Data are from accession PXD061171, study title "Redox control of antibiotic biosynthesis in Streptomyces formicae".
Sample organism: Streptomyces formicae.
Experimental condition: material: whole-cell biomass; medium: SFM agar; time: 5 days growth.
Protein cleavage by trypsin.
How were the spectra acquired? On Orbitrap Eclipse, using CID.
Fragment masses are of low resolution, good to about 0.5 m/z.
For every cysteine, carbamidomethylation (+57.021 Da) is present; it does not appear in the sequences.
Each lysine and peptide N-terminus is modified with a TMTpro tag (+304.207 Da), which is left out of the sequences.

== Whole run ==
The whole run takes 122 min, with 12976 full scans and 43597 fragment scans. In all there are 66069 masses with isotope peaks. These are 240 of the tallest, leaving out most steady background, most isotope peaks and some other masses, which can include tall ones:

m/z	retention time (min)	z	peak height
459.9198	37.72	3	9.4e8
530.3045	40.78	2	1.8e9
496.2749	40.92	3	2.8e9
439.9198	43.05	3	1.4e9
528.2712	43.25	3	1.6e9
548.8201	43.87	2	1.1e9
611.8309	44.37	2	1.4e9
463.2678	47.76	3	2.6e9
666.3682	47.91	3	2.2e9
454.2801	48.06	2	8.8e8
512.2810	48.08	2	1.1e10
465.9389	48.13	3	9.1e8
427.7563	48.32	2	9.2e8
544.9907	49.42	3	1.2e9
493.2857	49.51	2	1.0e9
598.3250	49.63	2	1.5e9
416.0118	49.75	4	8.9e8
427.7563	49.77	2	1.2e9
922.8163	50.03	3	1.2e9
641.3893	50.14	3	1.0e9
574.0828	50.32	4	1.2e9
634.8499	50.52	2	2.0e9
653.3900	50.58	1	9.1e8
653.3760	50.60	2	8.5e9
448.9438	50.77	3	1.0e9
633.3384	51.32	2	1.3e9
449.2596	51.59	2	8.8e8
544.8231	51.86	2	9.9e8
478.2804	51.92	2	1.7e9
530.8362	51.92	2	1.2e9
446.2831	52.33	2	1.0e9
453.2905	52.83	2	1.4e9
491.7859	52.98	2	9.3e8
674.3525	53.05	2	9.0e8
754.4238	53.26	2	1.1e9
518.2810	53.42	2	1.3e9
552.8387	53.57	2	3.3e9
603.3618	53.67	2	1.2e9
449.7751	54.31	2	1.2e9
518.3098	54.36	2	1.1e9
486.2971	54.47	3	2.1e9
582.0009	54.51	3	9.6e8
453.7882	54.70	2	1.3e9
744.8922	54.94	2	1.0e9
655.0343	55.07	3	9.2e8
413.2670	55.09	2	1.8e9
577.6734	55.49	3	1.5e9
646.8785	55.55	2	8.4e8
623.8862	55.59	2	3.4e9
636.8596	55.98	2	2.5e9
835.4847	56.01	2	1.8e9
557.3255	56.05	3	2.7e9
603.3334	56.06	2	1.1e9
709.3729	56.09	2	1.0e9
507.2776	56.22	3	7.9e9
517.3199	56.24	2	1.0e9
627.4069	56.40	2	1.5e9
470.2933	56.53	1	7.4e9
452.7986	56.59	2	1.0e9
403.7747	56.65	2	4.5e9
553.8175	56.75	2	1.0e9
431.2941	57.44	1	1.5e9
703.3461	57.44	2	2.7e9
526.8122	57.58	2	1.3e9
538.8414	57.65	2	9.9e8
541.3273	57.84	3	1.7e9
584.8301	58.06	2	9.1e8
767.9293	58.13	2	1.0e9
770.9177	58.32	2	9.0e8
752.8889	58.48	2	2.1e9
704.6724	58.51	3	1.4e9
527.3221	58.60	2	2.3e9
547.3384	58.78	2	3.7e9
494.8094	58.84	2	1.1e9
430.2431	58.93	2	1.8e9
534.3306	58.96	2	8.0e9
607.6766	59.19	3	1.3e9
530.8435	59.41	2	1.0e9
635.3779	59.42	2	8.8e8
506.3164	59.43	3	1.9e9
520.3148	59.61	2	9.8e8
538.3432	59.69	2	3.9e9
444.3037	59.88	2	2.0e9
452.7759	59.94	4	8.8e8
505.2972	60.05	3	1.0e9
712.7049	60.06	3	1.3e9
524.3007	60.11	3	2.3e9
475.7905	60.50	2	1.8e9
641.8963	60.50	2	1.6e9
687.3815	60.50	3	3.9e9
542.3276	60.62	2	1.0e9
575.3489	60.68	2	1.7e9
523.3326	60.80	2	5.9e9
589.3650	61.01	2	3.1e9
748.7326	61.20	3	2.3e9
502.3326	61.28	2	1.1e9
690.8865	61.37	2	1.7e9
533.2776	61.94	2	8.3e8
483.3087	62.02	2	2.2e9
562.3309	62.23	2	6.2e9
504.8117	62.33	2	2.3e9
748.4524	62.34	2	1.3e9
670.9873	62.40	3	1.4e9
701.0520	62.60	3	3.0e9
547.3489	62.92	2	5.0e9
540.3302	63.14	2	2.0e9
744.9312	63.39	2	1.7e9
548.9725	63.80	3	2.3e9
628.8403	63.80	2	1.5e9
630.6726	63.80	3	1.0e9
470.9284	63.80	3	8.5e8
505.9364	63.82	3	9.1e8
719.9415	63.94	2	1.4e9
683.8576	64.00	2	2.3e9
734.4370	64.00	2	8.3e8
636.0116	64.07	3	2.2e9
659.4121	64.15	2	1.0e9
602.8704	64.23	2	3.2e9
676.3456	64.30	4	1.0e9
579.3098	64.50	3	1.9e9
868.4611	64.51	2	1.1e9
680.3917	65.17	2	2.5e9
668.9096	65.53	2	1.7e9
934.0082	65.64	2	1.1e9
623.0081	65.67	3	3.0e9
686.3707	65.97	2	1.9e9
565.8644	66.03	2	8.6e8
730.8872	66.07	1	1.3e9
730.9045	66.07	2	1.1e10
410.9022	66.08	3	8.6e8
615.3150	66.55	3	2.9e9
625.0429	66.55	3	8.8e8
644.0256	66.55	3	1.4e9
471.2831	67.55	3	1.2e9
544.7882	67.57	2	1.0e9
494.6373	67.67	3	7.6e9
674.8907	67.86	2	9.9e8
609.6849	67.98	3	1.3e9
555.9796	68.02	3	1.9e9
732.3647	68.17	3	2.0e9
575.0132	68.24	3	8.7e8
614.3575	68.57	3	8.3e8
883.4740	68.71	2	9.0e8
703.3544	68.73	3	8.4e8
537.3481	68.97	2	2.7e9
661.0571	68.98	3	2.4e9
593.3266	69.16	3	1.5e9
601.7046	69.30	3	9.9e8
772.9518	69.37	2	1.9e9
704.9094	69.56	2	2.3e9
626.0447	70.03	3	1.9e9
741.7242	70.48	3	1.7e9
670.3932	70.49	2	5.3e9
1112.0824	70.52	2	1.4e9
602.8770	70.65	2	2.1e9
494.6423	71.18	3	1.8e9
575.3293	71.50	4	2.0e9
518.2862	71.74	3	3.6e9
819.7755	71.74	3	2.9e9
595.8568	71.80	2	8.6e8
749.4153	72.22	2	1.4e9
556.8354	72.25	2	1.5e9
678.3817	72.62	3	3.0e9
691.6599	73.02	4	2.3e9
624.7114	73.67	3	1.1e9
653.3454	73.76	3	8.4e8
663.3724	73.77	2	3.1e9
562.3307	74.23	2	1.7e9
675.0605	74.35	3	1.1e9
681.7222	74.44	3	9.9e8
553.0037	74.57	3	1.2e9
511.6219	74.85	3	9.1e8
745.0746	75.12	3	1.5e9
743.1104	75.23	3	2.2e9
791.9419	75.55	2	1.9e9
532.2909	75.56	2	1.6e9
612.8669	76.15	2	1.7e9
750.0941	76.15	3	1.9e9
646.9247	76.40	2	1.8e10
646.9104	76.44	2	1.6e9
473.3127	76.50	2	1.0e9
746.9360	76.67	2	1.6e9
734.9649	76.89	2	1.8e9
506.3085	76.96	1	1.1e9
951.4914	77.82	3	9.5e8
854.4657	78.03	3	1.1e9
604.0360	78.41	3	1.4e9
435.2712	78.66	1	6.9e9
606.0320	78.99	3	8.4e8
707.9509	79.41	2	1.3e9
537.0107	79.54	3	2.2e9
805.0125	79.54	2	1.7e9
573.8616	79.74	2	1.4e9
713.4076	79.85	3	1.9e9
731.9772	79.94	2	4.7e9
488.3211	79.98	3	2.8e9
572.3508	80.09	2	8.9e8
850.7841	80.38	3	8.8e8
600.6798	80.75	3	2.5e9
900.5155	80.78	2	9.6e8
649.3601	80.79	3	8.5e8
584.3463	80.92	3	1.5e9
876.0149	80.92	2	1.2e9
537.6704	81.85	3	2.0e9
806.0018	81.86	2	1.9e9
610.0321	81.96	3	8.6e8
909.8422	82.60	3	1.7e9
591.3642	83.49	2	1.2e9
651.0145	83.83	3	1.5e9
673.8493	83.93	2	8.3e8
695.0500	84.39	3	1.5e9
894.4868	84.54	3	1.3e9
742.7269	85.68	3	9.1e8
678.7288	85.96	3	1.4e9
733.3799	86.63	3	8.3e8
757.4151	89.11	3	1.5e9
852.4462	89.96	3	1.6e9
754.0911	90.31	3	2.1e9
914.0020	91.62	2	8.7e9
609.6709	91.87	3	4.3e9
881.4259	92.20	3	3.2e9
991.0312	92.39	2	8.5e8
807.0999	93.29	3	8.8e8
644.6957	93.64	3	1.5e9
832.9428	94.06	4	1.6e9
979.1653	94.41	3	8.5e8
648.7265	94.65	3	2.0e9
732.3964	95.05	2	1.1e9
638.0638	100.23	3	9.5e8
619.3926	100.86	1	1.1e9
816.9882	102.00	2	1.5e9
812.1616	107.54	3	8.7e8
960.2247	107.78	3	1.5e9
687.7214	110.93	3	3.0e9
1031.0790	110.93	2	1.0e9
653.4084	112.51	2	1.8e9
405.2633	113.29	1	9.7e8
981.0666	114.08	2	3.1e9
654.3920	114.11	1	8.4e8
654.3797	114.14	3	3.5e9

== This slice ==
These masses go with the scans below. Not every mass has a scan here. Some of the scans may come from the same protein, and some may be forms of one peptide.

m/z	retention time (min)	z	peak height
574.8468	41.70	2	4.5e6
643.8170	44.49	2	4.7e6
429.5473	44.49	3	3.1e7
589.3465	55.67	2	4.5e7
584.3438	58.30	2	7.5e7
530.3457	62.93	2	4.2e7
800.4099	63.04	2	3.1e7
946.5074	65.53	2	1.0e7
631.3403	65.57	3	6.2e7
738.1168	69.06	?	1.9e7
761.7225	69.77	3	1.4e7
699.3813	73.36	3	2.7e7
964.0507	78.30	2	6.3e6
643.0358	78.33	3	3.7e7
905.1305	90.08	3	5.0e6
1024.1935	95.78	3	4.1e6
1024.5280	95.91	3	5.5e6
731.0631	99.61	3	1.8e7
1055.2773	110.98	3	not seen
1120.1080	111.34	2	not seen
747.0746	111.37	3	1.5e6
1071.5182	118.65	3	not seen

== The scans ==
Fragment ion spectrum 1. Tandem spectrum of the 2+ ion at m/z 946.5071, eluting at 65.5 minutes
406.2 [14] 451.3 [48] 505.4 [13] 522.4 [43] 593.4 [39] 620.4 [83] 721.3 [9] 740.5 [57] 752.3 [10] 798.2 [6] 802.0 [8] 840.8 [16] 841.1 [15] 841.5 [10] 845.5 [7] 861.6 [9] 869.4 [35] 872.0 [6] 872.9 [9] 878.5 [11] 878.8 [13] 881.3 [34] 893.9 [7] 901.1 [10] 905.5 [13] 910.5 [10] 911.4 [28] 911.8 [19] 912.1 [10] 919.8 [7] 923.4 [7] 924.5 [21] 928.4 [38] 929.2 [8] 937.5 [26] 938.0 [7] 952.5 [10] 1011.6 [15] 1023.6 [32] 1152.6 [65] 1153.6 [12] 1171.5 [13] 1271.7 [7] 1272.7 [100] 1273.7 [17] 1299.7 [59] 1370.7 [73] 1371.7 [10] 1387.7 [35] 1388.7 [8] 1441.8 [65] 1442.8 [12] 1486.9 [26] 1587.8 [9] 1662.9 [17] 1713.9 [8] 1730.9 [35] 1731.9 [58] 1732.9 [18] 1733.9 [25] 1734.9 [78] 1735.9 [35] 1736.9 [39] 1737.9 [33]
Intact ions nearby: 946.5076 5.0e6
Fragment assignments: 451.3: y1 +K | 522.4: y2 +A | 593.4: y3 +A | 740.5: y4 +F | 869.4: y5 +E | 1011.6: y7 +AA | 1171.5: y8 +C | 1272.7: y9 +T | 1387.7: y10 +D | 1486.9: y11 +V | 406.2: b1 +T | 505.4: b2 +V | 620.4: b3 +D | 721.3: b4 +T | 952.5: b6 +CA | 1023.6: b7 +A | 1152.6: b8 +E | 1299.7: b9 +F | 1370.7: b10 +A | 1441.8: b11 +A | 924.5: a6 | 1271.7: a9 | 937.5: prec-H2O++ | 1273.7: y9 M+1 | 1371.7: b10 M+1 | 1388.7: y10 M+1 | 1442.8: b11 M+1
Best match: TVDTCAAEFAAK, firm

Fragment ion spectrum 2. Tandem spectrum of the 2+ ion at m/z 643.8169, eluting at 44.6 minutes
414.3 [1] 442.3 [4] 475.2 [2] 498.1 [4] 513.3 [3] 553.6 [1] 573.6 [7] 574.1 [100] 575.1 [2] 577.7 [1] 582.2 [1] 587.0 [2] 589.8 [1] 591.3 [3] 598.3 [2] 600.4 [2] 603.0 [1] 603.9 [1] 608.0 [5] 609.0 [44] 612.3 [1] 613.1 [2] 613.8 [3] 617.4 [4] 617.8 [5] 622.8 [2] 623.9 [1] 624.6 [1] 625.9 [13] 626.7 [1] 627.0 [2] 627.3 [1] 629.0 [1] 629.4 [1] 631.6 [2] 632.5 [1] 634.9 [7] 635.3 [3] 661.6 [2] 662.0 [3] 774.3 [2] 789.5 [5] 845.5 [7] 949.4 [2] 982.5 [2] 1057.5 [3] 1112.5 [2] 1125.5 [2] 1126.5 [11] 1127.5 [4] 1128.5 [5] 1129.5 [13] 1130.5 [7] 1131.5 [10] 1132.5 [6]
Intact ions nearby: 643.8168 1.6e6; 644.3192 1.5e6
Fragment assignments: 498.1: y3 +CYR | 774.3: y5 +FE | 845.5: y6 +A | 442.3: b1 +H | 513.3: b2 +A | 789.5: b4 +FE | 634.9: prec-H2O++
Best match: HAFECYR, firm

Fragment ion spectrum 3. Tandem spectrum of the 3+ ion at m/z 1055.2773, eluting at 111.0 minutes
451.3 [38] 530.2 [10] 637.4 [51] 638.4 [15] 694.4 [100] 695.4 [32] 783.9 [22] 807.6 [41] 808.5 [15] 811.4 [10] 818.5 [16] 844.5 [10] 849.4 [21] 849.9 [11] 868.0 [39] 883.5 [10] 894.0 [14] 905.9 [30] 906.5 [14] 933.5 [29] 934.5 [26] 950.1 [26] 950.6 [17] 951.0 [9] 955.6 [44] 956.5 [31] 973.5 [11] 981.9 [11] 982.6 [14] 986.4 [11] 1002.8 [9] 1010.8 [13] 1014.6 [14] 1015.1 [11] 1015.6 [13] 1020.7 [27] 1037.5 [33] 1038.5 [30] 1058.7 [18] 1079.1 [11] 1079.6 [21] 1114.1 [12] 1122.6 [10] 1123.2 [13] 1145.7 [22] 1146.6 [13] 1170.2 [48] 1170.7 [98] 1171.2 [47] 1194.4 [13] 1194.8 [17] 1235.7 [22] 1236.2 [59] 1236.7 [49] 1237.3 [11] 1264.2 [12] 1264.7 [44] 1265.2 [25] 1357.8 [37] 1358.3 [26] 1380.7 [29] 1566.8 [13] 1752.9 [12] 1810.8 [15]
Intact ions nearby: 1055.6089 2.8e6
Fragment assignments: 451.3: y1 +K | 637.4: y2 +W | 694.4: y3 +G | 807.6: y4 +L | 844.5: b6 | 1058.7: b8 +TL | 1145.7: b9 +S | 950.1: b16++ | 1014.6: b17++ +E | 1079.6: b18++ +E | 1122.6: b19++ +S | 1235.7: b21++ +IL | 1264.7: b22++ +G | 1170.2: b20-H2O++ | 638.4: y2 M+1 | 695.4: y3 M+1 | 808.5: y4 M+1 | 1146.6: b9 M+1
Best match: IAGQGLTLSPTTEVLLEESILGWK, good

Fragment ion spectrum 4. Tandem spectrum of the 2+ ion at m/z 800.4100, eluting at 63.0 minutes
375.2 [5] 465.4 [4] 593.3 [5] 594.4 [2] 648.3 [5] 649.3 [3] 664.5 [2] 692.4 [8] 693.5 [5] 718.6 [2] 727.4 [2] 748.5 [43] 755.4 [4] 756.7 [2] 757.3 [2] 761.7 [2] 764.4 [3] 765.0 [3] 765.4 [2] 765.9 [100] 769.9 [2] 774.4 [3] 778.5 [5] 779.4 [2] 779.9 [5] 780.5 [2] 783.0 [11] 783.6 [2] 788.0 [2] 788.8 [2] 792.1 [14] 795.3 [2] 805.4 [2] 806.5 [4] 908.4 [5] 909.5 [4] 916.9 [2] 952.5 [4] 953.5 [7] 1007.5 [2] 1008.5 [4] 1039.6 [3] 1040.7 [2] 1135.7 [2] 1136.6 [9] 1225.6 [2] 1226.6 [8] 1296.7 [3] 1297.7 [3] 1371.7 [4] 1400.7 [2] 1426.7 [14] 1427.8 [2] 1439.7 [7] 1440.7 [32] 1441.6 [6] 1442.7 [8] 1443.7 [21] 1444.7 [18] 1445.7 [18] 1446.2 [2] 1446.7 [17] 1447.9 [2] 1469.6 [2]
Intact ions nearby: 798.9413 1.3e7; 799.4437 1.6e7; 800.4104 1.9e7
Fragment assignments: 375.2: y3 +AER | 648.3: y6 +SGE | 908.4: y8 +LF | 1007.5: y9 +V | 465.4: b1 +C | 593.3: b2 +Q | 692.4: b3 +V | 805.4: b4 +L | 952.5: b5 +F | 1039.6: b6 +S | 1225.6: b8 +GE | 1296.7: b9 +A | 594.4: b2 M+1 | 649.3: y6 M+1 | 1040.7: b6 M+1 | 1297.7: b9 M+1
Best match: CQVLFSGEAER, good

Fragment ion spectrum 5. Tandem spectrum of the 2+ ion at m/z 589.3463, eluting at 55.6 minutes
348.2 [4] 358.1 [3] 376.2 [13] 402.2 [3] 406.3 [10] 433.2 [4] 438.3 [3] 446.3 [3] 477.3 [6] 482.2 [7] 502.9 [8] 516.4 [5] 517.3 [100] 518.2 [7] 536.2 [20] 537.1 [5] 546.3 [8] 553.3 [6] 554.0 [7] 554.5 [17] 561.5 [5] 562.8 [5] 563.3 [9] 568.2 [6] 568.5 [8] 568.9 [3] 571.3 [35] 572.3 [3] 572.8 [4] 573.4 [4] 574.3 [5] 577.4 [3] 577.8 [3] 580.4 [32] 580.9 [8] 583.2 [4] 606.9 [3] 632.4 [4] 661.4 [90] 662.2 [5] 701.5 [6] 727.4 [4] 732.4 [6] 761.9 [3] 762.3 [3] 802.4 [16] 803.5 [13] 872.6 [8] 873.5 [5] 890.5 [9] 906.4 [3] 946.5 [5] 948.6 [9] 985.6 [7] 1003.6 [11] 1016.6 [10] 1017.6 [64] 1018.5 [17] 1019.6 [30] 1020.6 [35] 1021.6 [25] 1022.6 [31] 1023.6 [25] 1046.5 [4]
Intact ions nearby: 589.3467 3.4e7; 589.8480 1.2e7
Fragment assignments: 446.3: y4 | 517.3: y5 +A | 632.4: y6 +D | 802.4: y8 +GI | 376.2: b1 +A | 433.2: b2 +G | 546.3: b3 +I | 661.4: b4 +D | 732.4: b5 +A | 890.5: b7 +AS | 1003.6: b8 +L | 727.4: y7-H2O | 985.6: b8-H2O | 348.2: a1 | 580.4: prec-H2O++ | 518.2: y5 M+1
Best match: AGIDAASLR, firm

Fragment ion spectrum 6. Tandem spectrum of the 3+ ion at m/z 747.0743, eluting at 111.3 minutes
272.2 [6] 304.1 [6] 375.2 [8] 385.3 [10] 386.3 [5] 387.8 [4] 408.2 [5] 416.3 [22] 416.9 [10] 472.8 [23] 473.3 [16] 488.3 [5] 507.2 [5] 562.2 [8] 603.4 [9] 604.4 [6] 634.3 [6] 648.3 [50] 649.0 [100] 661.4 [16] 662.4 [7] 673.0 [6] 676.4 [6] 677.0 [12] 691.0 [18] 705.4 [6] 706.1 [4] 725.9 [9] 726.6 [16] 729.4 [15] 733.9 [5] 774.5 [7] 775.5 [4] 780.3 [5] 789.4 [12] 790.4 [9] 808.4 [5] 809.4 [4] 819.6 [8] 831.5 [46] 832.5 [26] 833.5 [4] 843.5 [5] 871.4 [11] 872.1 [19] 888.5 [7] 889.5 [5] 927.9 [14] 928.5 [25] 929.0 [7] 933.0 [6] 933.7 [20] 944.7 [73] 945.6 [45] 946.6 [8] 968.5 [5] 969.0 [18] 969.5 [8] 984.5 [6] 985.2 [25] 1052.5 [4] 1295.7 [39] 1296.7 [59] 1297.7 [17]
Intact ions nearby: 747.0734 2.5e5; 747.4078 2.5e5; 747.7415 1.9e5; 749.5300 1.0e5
Fragment assignments: 304.1: y2 +ER | 375.2: y3 +A | 488.3: y4 +L | 603.4: y5 +D | 789.4: y6 +W | 888.5: y7 +V | 1295.7: y10 +PFY | 648.3: y10++ | 661.4: b4 | 774.5: b5 +I | 831.5: b6 +G | 416.3: b6++ | 944.7: b7 +I | 472.8: b7++ | 676.4: b10++ +PFY | 725.9: b11++ +V | 969.0: b15++ | 871.4: y7-NH3 | 662.4: b4 M+1 | 775.5: b5 M+1 | 832.5: b6 M+1 | 945.6: b7 M+1
Best match: AADVIGIPFYVWDLAER, firm

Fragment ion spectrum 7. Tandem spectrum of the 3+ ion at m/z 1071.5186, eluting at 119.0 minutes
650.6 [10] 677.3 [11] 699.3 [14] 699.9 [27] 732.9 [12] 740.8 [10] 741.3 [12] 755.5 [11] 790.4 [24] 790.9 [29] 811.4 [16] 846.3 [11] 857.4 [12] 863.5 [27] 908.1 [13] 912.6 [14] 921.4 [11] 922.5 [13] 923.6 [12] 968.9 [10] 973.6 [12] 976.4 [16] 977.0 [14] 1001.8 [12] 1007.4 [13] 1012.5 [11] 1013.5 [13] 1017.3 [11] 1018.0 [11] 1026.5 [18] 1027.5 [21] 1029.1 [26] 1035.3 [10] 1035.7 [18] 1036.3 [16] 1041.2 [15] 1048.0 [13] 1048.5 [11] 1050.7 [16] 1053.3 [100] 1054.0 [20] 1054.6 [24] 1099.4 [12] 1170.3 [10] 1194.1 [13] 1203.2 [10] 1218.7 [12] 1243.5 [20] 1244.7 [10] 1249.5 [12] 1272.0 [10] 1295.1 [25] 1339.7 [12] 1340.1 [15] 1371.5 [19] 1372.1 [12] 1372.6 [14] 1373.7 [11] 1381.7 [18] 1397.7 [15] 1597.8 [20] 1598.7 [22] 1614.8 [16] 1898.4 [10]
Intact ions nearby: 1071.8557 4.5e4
Fragment assignments: nothing assigned
Best match: unidentified

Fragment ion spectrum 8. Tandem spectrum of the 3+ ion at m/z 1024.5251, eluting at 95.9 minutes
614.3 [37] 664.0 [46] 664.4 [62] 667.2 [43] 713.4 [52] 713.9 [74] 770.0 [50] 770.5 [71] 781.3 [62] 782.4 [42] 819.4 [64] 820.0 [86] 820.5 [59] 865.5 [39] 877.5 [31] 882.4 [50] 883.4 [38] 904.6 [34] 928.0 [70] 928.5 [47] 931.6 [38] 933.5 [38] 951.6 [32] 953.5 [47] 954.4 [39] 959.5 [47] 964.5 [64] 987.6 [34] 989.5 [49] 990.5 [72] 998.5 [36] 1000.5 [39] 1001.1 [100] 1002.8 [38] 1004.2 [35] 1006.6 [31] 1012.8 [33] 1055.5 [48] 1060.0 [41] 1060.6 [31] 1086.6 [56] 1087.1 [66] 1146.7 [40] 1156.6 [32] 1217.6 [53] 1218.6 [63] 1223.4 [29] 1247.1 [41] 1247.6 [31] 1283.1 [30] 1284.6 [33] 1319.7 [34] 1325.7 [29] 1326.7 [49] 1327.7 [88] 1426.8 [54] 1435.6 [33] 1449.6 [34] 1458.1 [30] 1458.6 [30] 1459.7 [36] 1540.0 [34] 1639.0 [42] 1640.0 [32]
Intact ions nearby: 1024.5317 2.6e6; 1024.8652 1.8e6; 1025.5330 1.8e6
Fragment assignments: 667.2: y5 | 1055.5: y9 | 1218.6: y10 +Y | 1319.7: y11 +T | 1327.7: y25++ | 931.6: b6 | 1156.6: b9 +GPA | 1326.7: b11 +AV | 770.0: b13++ +VL | 819.4: b14++ +V | 877.5: b15++ +D | 928.0: b16++ +T | 1060.0: b18++ +YT | 1247.1: b22++ | 1449.6: b25++ +FEE
Best match: LEQQGAGPAAVVLVDTYTATN(+0.98)SFEER, speculative; alternatively LEQQ(+0.98)GAGPAAVVLVDTYTATNSFEER, speculative; alternatively LEQ(+0.98)QGAGPAAVVLVDTYTATNSFEER, speculative; alternatively LEQQGAGPAAVVLVDTYTATNSFEER at M+1, speculative

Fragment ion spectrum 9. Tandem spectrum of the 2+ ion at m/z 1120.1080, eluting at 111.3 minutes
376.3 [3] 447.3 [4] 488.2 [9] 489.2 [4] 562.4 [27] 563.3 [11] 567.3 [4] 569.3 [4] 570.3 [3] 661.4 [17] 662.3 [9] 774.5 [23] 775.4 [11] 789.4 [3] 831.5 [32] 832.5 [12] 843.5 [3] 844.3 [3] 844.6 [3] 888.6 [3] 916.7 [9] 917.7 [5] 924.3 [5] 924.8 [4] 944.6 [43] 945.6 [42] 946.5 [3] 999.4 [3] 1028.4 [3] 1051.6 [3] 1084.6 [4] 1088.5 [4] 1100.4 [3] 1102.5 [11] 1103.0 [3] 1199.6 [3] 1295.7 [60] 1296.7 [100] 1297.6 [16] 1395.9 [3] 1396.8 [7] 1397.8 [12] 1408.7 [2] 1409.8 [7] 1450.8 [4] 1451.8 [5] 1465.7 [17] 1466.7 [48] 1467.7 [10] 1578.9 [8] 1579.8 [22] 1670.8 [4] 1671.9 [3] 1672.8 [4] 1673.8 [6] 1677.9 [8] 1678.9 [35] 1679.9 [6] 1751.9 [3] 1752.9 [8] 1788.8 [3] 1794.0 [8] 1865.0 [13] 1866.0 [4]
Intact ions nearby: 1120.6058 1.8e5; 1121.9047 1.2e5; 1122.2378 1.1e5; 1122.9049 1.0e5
Same neutral mass as scan 6, in a different charge state and at about the same time. The peaks in common include that scan's b4, b5, b6, b7, y4, y6, y7 and y10.
Fragment assignments: 488.2: y4 | 789.4: y6 +WD | 888.6: y7 +V | 1051.6: y8 +Y | 1295.7: y10 +PF | 1408.7: y11 +I | 1465.7: y12 +G | 1578.9: y13 +I | 1677.9: y14 +V | 376.3: b1 +A | 447.3: b2 +A | 562.4: b3 +D | 661.4: b4 +V | 774.5: b5 +I | 831.5: b6 +G | 944.6: b7 +I | 1450.8: b11 | 1751.9: b13 +WD | 1865.0: b14 +L | 916.7: a7 | 489.2: y4 M+1 | 563.3: b3 M+1 | 662.3: b4 M+1 | 775.4: b5 M+1 | 832.5: b6 M+1 | 1866.0: b14 M+1
Best match: AADVIGIPFYVWDLAER, firm

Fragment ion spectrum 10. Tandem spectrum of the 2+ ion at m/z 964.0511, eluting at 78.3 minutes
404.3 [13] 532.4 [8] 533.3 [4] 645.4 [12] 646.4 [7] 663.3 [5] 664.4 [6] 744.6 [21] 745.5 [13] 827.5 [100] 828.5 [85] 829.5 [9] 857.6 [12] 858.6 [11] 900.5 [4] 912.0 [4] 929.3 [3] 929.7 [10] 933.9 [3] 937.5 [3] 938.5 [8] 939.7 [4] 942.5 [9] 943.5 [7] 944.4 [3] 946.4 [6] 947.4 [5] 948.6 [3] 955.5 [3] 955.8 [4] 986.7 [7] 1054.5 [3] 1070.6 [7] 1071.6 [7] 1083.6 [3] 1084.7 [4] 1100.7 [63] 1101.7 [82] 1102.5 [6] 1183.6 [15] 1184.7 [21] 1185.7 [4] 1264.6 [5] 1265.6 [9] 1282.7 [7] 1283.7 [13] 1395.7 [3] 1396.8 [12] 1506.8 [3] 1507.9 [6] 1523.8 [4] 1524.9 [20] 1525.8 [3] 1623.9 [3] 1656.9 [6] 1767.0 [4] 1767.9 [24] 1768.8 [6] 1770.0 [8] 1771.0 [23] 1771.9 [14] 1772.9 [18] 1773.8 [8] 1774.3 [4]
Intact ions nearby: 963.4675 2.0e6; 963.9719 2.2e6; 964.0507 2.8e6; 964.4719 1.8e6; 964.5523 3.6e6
Fragment assignments: 827.5: y8 | 942.5: y9 +D | 1070.6: y10 +Q | 1183.6: y11 +L | 1282.7: y12 +V | 1395.7: y13 +L | 404.3: b1 +V | 532.4: b2 +Q | 645.4: b3 +L | 744.6: b4 +V | 857.6: b5 +L | 1100.7: b7 +QD | 1265.6: y12-NH3 | 1506.8: y14-NH3 | 1083.6: b7-NH3 | 1524.9: b12-NH3 | 646.4: b3 M+1 | 745.5: b4 M+1 | 1525.8: b12-NH3 M+1
Best match: VQLVLQDPSGSLNPR, firm

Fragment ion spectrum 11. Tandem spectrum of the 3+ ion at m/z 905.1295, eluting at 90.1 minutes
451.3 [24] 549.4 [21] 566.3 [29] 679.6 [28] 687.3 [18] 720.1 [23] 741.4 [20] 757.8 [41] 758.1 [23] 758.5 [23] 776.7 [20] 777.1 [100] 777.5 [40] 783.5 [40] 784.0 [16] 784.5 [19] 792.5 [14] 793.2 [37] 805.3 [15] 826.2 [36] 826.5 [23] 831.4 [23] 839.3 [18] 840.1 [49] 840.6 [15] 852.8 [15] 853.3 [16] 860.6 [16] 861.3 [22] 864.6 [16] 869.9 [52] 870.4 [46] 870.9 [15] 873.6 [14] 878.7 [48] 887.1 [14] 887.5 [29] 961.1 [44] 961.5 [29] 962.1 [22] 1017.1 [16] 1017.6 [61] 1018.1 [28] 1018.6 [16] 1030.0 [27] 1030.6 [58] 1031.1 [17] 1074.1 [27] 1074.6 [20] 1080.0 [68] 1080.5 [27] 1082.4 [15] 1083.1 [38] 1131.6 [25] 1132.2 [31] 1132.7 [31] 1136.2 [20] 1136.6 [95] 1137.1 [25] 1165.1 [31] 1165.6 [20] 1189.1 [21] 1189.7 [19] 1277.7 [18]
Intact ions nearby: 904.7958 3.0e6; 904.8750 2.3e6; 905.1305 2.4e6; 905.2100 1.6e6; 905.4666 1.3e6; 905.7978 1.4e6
Fragment assignments: nothing assigned
Best match: not identified

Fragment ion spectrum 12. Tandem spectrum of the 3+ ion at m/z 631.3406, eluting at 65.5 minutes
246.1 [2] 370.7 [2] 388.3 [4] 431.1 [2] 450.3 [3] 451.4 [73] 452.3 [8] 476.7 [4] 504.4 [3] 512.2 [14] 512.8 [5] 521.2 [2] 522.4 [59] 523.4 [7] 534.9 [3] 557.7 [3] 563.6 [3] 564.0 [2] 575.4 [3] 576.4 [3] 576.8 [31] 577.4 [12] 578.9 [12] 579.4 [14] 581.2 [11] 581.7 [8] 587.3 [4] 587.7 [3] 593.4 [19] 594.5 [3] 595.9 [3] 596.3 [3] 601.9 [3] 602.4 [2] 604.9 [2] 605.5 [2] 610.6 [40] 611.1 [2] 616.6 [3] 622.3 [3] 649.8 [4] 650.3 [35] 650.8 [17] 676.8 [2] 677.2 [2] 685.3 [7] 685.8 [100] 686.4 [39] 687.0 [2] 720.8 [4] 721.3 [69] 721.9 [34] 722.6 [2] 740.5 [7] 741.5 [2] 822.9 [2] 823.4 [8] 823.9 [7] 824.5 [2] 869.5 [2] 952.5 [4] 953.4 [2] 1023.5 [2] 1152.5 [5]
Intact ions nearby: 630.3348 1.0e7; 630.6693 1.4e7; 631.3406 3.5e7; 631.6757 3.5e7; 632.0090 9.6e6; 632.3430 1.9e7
Same neutral mass as scan 1, in a different charge state and at about the same time. The peaks in common include scan 1's b6, b7, b8, y1, y2, y3, y4 and y5.
Fragment assignments: 451.4: y1 +K | 522.4: y2 +A | 593.4: y3 +A | 740.5: y4 +F | 869.5: y5 +E | 952.5: b6 | 1023.5: b7 +A | 512.2: b7++ | 1152.5: b8 +E | 576.8: b8++ | 650.3: b9++ +F | 685.8: b10++ +A | 721.3: b11++ +A | 504.4: y2-H2O | 576.4: y3-NH3 | 602.4: b3-H2O | 452.3: y1 M+1 | 523.4: y2 M+1 | 594.5: y3 M+1 | 741.5: y4 M+1 | 953.4: b6 M+1
Best match: TVDTCAAEFAAK, firm

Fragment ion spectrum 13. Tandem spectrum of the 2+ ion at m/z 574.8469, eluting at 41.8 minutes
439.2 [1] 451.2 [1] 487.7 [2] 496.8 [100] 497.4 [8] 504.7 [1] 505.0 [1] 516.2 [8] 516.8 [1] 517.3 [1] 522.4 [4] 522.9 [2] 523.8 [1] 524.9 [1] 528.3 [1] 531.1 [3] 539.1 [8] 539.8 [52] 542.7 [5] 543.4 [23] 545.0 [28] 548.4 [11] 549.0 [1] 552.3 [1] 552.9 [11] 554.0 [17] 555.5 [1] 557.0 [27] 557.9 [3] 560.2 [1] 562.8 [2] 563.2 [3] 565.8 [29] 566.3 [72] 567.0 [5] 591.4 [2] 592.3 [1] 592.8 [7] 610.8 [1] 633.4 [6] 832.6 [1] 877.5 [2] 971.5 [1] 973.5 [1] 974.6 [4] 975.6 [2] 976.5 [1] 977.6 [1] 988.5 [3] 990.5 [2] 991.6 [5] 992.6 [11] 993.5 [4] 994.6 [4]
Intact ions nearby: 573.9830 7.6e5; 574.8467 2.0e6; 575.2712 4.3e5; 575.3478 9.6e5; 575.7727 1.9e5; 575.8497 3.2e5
Fragment assignments: nothing assigned
Best match: unassigned

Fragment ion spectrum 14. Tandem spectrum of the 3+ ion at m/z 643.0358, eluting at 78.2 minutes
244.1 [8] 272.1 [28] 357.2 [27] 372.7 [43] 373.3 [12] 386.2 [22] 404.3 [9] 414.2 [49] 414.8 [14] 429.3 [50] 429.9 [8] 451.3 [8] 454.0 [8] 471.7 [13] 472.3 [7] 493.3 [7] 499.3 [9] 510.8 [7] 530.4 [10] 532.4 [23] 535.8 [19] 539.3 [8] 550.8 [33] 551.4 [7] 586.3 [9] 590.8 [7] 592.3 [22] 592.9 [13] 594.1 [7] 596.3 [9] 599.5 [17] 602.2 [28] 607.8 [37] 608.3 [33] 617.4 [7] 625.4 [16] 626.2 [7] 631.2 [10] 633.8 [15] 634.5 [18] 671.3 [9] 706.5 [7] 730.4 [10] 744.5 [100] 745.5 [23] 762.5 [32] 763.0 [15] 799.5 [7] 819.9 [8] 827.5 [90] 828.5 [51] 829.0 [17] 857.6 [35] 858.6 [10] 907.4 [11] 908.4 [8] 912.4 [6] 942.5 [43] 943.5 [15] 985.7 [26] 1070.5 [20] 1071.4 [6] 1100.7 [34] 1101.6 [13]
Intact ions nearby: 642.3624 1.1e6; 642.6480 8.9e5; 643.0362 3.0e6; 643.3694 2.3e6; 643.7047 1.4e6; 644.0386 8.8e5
The same neutral mass as scan 10, at another charge and at about the same time. The peaks in common include that scan's b1, b2, b4, b5, b7, y8, y9 and y10.
Fragment assignments: 272.1: y2 +PR | 386.2: y3 +N | 499.3: y4 +L | 586.3: y5 +S | 730.4: y7 +SG | 827.5: y8 +P | 414.2: y8++ | 942.5: y9 +D | 471.7: y9++ | 1070.5: y10 +Q | 535.8: y10++ | 592.3: y11++ +L | 762.5: y14++ +QLV | 404.3: b1 +V | 532.4: b2 +Q | 744.5: b4 +LV | 857.6: b5 +L | 985.7: b6 +Q | 493.3: b6++ | 1100.7: b7 +D | 550.8: b7++ | 599.5: b8++ +P | 671.3: b10++ +SG | 625.4: y6-H2O | 617.4: a3 | 626.2: y6-H2O M+1 | 745.5: b4 M+1 | 858.6: b5 M+1 | 943.5: y9 M+1 | 1071.4: y10 M+1 | 1101.6: b7 M+1
Best match: VQLVLQDPSGSLNPR, firm

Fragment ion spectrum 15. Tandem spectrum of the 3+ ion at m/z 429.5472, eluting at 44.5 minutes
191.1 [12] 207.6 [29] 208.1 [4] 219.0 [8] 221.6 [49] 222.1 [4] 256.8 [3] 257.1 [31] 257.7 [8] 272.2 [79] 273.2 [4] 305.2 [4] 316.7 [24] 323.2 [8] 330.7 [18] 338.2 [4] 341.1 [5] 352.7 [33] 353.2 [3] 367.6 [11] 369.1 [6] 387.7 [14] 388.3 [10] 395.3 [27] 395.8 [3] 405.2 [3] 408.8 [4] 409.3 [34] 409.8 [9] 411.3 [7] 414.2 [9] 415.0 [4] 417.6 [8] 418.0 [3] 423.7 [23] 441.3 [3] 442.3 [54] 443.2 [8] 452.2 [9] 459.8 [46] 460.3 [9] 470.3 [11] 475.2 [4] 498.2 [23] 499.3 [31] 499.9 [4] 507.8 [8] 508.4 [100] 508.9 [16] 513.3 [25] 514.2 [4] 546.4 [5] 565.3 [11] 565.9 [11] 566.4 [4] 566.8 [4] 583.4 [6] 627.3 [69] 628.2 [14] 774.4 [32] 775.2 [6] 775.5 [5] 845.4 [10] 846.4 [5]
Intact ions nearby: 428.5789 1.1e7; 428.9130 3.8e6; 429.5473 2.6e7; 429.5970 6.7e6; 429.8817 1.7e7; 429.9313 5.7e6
Same neutral mass as scan 2, in a different charge state and at about the same time. Shared peaks include that scan's b1, b2, y3, y5 and y6.
Fragment assignments: 338.2: y2 +YR | 498.2: y3 +C | 627.3: y4 +E | 774.4: y5 +F | 387.7: y5++ | 845.4: y6 +A | 442.3: b1 +H | 221.6: b1++ | 513.3: b2 +A | 257.1: b2++ | 330.7: b3++ +F | 395.3: b4++ +E | 475.2: b5++ +C | 414.2: a1 or y6-H2O++ | 443.2: b1 M+1 | 514.2: b2 M+1 | 628.2: y4 M+1 | 775.2: y5 M+1 | 846.4: y6 M+1
Best match: HAFECYR, firm

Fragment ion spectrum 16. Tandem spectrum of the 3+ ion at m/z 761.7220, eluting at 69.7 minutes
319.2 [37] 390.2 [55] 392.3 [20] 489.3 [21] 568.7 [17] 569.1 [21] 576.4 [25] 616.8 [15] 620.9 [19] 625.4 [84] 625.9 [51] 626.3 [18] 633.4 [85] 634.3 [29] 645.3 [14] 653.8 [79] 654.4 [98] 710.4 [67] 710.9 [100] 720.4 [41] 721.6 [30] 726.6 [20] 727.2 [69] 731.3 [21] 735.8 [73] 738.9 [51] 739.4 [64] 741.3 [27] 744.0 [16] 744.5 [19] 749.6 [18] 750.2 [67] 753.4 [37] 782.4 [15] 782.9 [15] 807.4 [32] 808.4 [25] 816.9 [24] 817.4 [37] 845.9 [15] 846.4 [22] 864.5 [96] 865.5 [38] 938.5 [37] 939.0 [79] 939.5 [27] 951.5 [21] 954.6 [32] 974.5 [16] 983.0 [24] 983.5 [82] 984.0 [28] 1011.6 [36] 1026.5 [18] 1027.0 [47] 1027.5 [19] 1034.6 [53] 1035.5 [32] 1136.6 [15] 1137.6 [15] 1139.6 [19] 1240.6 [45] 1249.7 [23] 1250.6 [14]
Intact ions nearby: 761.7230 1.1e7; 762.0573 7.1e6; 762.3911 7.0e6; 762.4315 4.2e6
Fragment assignments: 319.2: y3 +SGR | 390.2: y4 +A | 576.4: y6 +SV | 633.4: y7 +G | 720.4: y8 +S | 807.4: y9 +S | 864.5: y10 +G | 1034.6: y12 +GL | 731.3: y16++ | 392.3: b1 +S | 951.5: b6 | 1136.6: b8 +GQ | 1249.7: b9 +L | 653.8: b10++ +G | 710.4: b11++ +L | 738.9: b12++ +G | 782.4: b13++ +S | 983.0: b18++ | 1027.0: b19++ +S | 938.5: b17-H2O++ | 489.3: y5 or b2 | 634.3: y7 M+1 | 865.5: y10 M+1 | 1035.5: y12 M+1 | 1250.6: b9 M+1
Best match: SPEGFEGQLGLGSSGSVASGR, firm

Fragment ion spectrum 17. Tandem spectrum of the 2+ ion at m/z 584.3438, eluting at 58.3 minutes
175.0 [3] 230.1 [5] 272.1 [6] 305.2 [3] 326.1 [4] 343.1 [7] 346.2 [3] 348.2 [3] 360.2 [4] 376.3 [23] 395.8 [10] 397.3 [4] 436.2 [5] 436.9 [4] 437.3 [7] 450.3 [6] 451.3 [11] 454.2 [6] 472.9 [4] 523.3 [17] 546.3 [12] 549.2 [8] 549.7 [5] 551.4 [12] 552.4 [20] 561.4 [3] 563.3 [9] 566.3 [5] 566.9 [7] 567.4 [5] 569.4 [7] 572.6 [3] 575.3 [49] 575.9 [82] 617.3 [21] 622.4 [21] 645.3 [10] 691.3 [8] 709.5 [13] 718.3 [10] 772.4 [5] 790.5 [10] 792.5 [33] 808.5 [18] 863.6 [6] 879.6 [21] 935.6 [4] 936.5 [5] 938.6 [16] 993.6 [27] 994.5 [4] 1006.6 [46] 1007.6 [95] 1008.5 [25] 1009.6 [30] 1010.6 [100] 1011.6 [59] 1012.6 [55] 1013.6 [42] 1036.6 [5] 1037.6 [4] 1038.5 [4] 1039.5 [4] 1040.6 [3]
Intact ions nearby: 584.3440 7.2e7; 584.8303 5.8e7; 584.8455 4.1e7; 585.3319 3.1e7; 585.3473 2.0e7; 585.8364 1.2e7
Fragment assignments: 175.0: y1 +R | 360.2: y3 +AN | 230.1: y4++ +V | 546.3: y5 +S | 645.3: y6 +V | 792.5: y7 +F | 376.3: b1 +A | 523.3: b2 +F | 622.4: b3 +V | 709.5: b4 +S | 808.5: b5 +V | 879.6: b6 +A | 993.6: b7 +N | 272.1: y2-NH3 | 343.1: y3-NH3 | 691.3: b4-H2O | 790.5: b5-H2O | 348.2: a1 | 575.3: prec-H2O++ | 994.5: b7 M+1
Best match: AFVSVANR, firm

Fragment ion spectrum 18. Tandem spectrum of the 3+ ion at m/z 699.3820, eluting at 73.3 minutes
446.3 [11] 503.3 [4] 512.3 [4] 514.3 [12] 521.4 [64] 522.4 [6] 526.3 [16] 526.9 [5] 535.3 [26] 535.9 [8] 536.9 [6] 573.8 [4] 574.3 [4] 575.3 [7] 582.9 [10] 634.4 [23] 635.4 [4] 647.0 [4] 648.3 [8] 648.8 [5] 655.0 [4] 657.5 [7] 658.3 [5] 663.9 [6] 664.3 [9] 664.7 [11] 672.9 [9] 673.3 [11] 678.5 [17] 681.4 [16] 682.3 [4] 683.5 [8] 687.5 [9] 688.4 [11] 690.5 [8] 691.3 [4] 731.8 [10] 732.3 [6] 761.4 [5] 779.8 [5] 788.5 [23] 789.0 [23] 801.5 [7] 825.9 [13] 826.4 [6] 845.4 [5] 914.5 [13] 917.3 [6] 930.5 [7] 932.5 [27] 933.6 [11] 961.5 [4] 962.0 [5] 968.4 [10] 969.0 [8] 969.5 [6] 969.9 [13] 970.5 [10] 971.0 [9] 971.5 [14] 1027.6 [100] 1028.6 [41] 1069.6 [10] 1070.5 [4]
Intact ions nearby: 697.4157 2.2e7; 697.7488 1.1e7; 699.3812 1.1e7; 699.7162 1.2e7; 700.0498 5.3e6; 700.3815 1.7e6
Fragment assignments: 446.3: y4 | 688.4: y6 +LE | 801.5: y7 +I | 930.5: y8 +E | 1027.6: y9 +P | 514.3: y9++ | 582.9: y10++ +H | 655.0: y12++ +GS | 683.5: y13++ +G | 731.8: y14++ +P | 521.4: b2 +TD | 634.4: b3 +L | 845.4: b6 +PGG | 932.5: b7 +S | 1069.6: b8 +H | 535.3: b8++ | 648.3: b10++ +PE | 761.4: b12++ +IL | 825.9: b13++ +E | 503.3: b2-H2O | 914.5: b7-H2O | 526.3: b8-H2O++ or y15+++ | 788.5: b5 or y15++ | 522.4: b2 M+1 | 635.4: b3 M+1 | 933.6: b7 M+1 | 1028.6: y9 M+1 | 1070.5: b8 M+1
Best match: TDLPGGSHPEILESLAR, firm

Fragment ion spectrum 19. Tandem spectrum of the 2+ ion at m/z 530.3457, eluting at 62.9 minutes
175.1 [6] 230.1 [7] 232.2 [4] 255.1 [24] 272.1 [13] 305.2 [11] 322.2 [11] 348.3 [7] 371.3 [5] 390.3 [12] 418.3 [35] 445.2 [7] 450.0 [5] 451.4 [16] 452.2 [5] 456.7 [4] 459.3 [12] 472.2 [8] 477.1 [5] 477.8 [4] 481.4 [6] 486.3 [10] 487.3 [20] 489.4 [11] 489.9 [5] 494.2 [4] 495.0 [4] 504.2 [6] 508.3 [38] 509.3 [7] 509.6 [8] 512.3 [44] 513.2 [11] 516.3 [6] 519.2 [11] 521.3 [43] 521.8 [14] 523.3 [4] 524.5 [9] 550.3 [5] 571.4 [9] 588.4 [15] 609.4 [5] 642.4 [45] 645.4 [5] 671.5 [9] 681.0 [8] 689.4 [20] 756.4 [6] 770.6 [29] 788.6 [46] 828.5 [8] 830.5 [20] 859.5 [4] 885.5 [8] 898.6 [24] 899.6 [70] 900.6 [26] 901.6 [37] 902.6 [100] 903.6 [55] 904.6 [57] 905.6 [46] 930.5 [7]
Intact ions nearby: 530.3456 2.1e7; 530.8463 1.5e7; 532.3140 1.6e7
Fragment assignments: 175.1: y1 +R | 272.1: y2 +P | 371.3: y3 +V | 472.2: y4 +T | 571.4: y5 +V | 642.4: y6 +A | 322.2: y6++ | 418.3: b1 +I | 489.4: b2 +A | 588.4: b3 +V | 689.4: b4 +T | 788.6: b5 +V | 885.5: b6 +P | 255.1: y2-NH3 | 671.5: b4-H2O | 770.6: b5-H2O | 390.3: a1 | 521.3: prec-H2O++
Best match: IAVTVPR, firm

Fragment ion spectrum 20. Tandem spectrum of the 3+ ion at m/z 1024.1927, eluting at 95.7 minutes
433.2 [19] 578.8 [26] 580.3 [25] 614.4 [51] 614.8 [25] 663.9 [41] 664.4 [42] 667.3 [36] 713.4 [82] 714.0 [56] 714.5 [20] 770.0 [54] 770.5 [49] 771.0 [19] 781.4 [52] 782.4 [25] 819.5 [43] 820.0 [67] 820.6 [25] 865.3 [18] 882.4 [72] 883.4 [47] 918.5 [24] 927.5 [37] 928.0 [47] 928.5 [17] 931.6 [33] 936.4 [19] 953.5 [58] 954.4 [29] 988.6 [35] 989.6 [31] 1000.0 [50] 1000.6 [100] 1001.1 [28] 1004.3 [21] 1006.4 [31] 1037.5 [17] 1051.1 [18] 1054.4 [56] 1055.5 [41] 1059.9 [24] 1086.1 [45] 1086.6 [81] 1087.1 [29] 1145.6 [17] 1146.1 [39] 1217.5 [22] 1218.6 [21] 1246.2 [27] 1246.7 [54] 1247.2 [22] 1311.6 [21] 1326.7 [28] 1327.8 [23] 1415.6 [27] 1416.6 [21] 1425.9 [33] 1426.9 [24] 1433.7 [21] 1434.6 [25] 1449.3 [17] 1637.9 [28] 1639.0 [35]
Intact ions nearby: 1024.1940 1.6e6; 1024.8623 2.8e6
Fragment assignments: 433.2: y3 +EER | 580.3: y4 +F | 667.3: y5 +S | 781.4: y6 +N | 882.4: y7 +T | 953.5: y8 +A | 1054.4: y9 +T | 1217.5: y10 +Y | 1433.7: y12 +DT | 931.6: b6 | 988.6: b7 +G | 578.8: b9++ +PA | 1326.7: b11 +AV | 1425.9: b12 +V | 770.0: b13++ +L | 1637.9: b14 +V | 819.5: b14++ | 928.0: b16++ +DT | 1059.9: b18++ +YT | 1145.6: b20++ +AT | 1246.2: b22++ +NS | 865.3: y7-NH3 | 936.4: y8-NH3 | 1037.5: y9-NH3 | 1415.6: y12-H2O | 918.5: b16-H2O++ | 1000.0: b17-H2O++ | 1086.1: b19-H2O++ | 782.4: y6 M+1 | 883.4: y7 M+1 | 954.4: y8 M+1 | 1055.5: y9 M+1 | 1218.6: y10 M+1 | 1327.8: b11 M+1 | 1426.9: b12 M+1
Best match: LEQQGAGPAAVVLVDTYTATNSFEER, firm

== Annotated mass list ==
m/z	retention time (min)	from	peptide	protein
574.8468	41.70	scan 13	no label	-
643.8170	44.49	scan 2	HAFECYR	Putative methyltransferase (A0A291Q6J2)
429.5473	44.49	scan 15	HAFECYR	Putative methyltransferase (A0A291Q6J2)
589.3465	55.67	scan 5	AGIDAASLR	Malonyl CoA-acyl carrier protein transacylase (A0A291QLG2)
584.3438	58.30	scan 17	AFVSVANR	carB
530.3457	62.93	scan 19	IAVTVPR	Putative methyltransferase (A0A291Q6J2)
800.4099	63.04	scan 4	CQVLFSGEAER	Putative peptide transport ATP-binding protein (A0A291QHF8)
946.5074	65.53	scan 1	TVDTCAAEFAAK	carB
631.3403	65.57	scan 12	TVDTCAAEFAAK	carB
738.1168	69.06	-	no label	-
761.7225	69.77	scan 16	SPEGFEGQLGLGSSGSVASGR	Malonyl CoA-acyl carrier protein transacylase (A0A291QLG2)
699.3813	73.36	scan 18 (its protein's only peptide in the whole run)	TDLPGGSHPEILESLAR	Hydroxyacylglutathione hydrolase (A0A291Q3Y2) (rests on one peptide)
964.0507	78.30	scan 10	VQLVLQDPSGSLNPR	Putative peptide transport ATP-binding protein (A0A291QHF8)
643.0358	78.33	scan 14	VQLVLQDPSGSLNPR	Putative peptide transport ATP-binding protein (A0A291QHF8)
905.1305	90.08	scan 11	no label	-
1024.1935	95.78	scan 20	LEQQGAGPAAVVLVDTYTATNSFEER	Malonyl CoA-acyl carrier protein transacylase (A0A291QLG2)
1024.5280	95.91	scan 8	LEQQGAGPAAVVLVDTYTATN(+0.98)SFEER (only a guess)	Malonyl CoA-acyl carrier protein transacylase (A0A291QLG2), if the peptide is right
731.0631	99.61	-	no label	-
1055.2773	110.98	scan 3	IAGQGLTLSPTTEVLLEESILGWK	carB
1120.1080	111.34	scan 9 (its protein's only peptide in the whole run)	AADVIGIPFYVWDLAER	mnmA (rests on one peptide)
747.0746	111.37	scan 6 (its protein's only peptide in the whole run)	AADVIGIPFYVWDLAER	mnmA (rests on one peptide)
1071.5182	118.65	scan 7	no label	-

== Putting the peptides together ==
- Scans 1, 3, 12 and 17: 3 peptides of Carbamoyl phosphate synthase large chain (carB, A0A291Q485). These scans cover residues 197-220, 528-539 and 963-970 of its 1102 residues.
- Scans 2, 15 and 19: 2 peptides of Putative methyltransferase (KY5_2382c, A0A291Q6J2). These scans cover residues 27-33 and 119-125 of its 250 residues.
- Scans 4, 10 and 14: 2 peptides of Putative peptide transport ATP-binding protein (KY5_5857c, A0A291QHF8). These scans cover residues 94-108 and 288-298 of its 329 residues.
- Scans 5, 16 and 20: 3 peptides of Malonyl CoA-acyl carrier protein transacylase (KY5_7338, A0A291QLG2). These scans cover residues 136-144, 1902-1922 and 3641-3666 of its 3776 residues. Scan 8 may belong here too.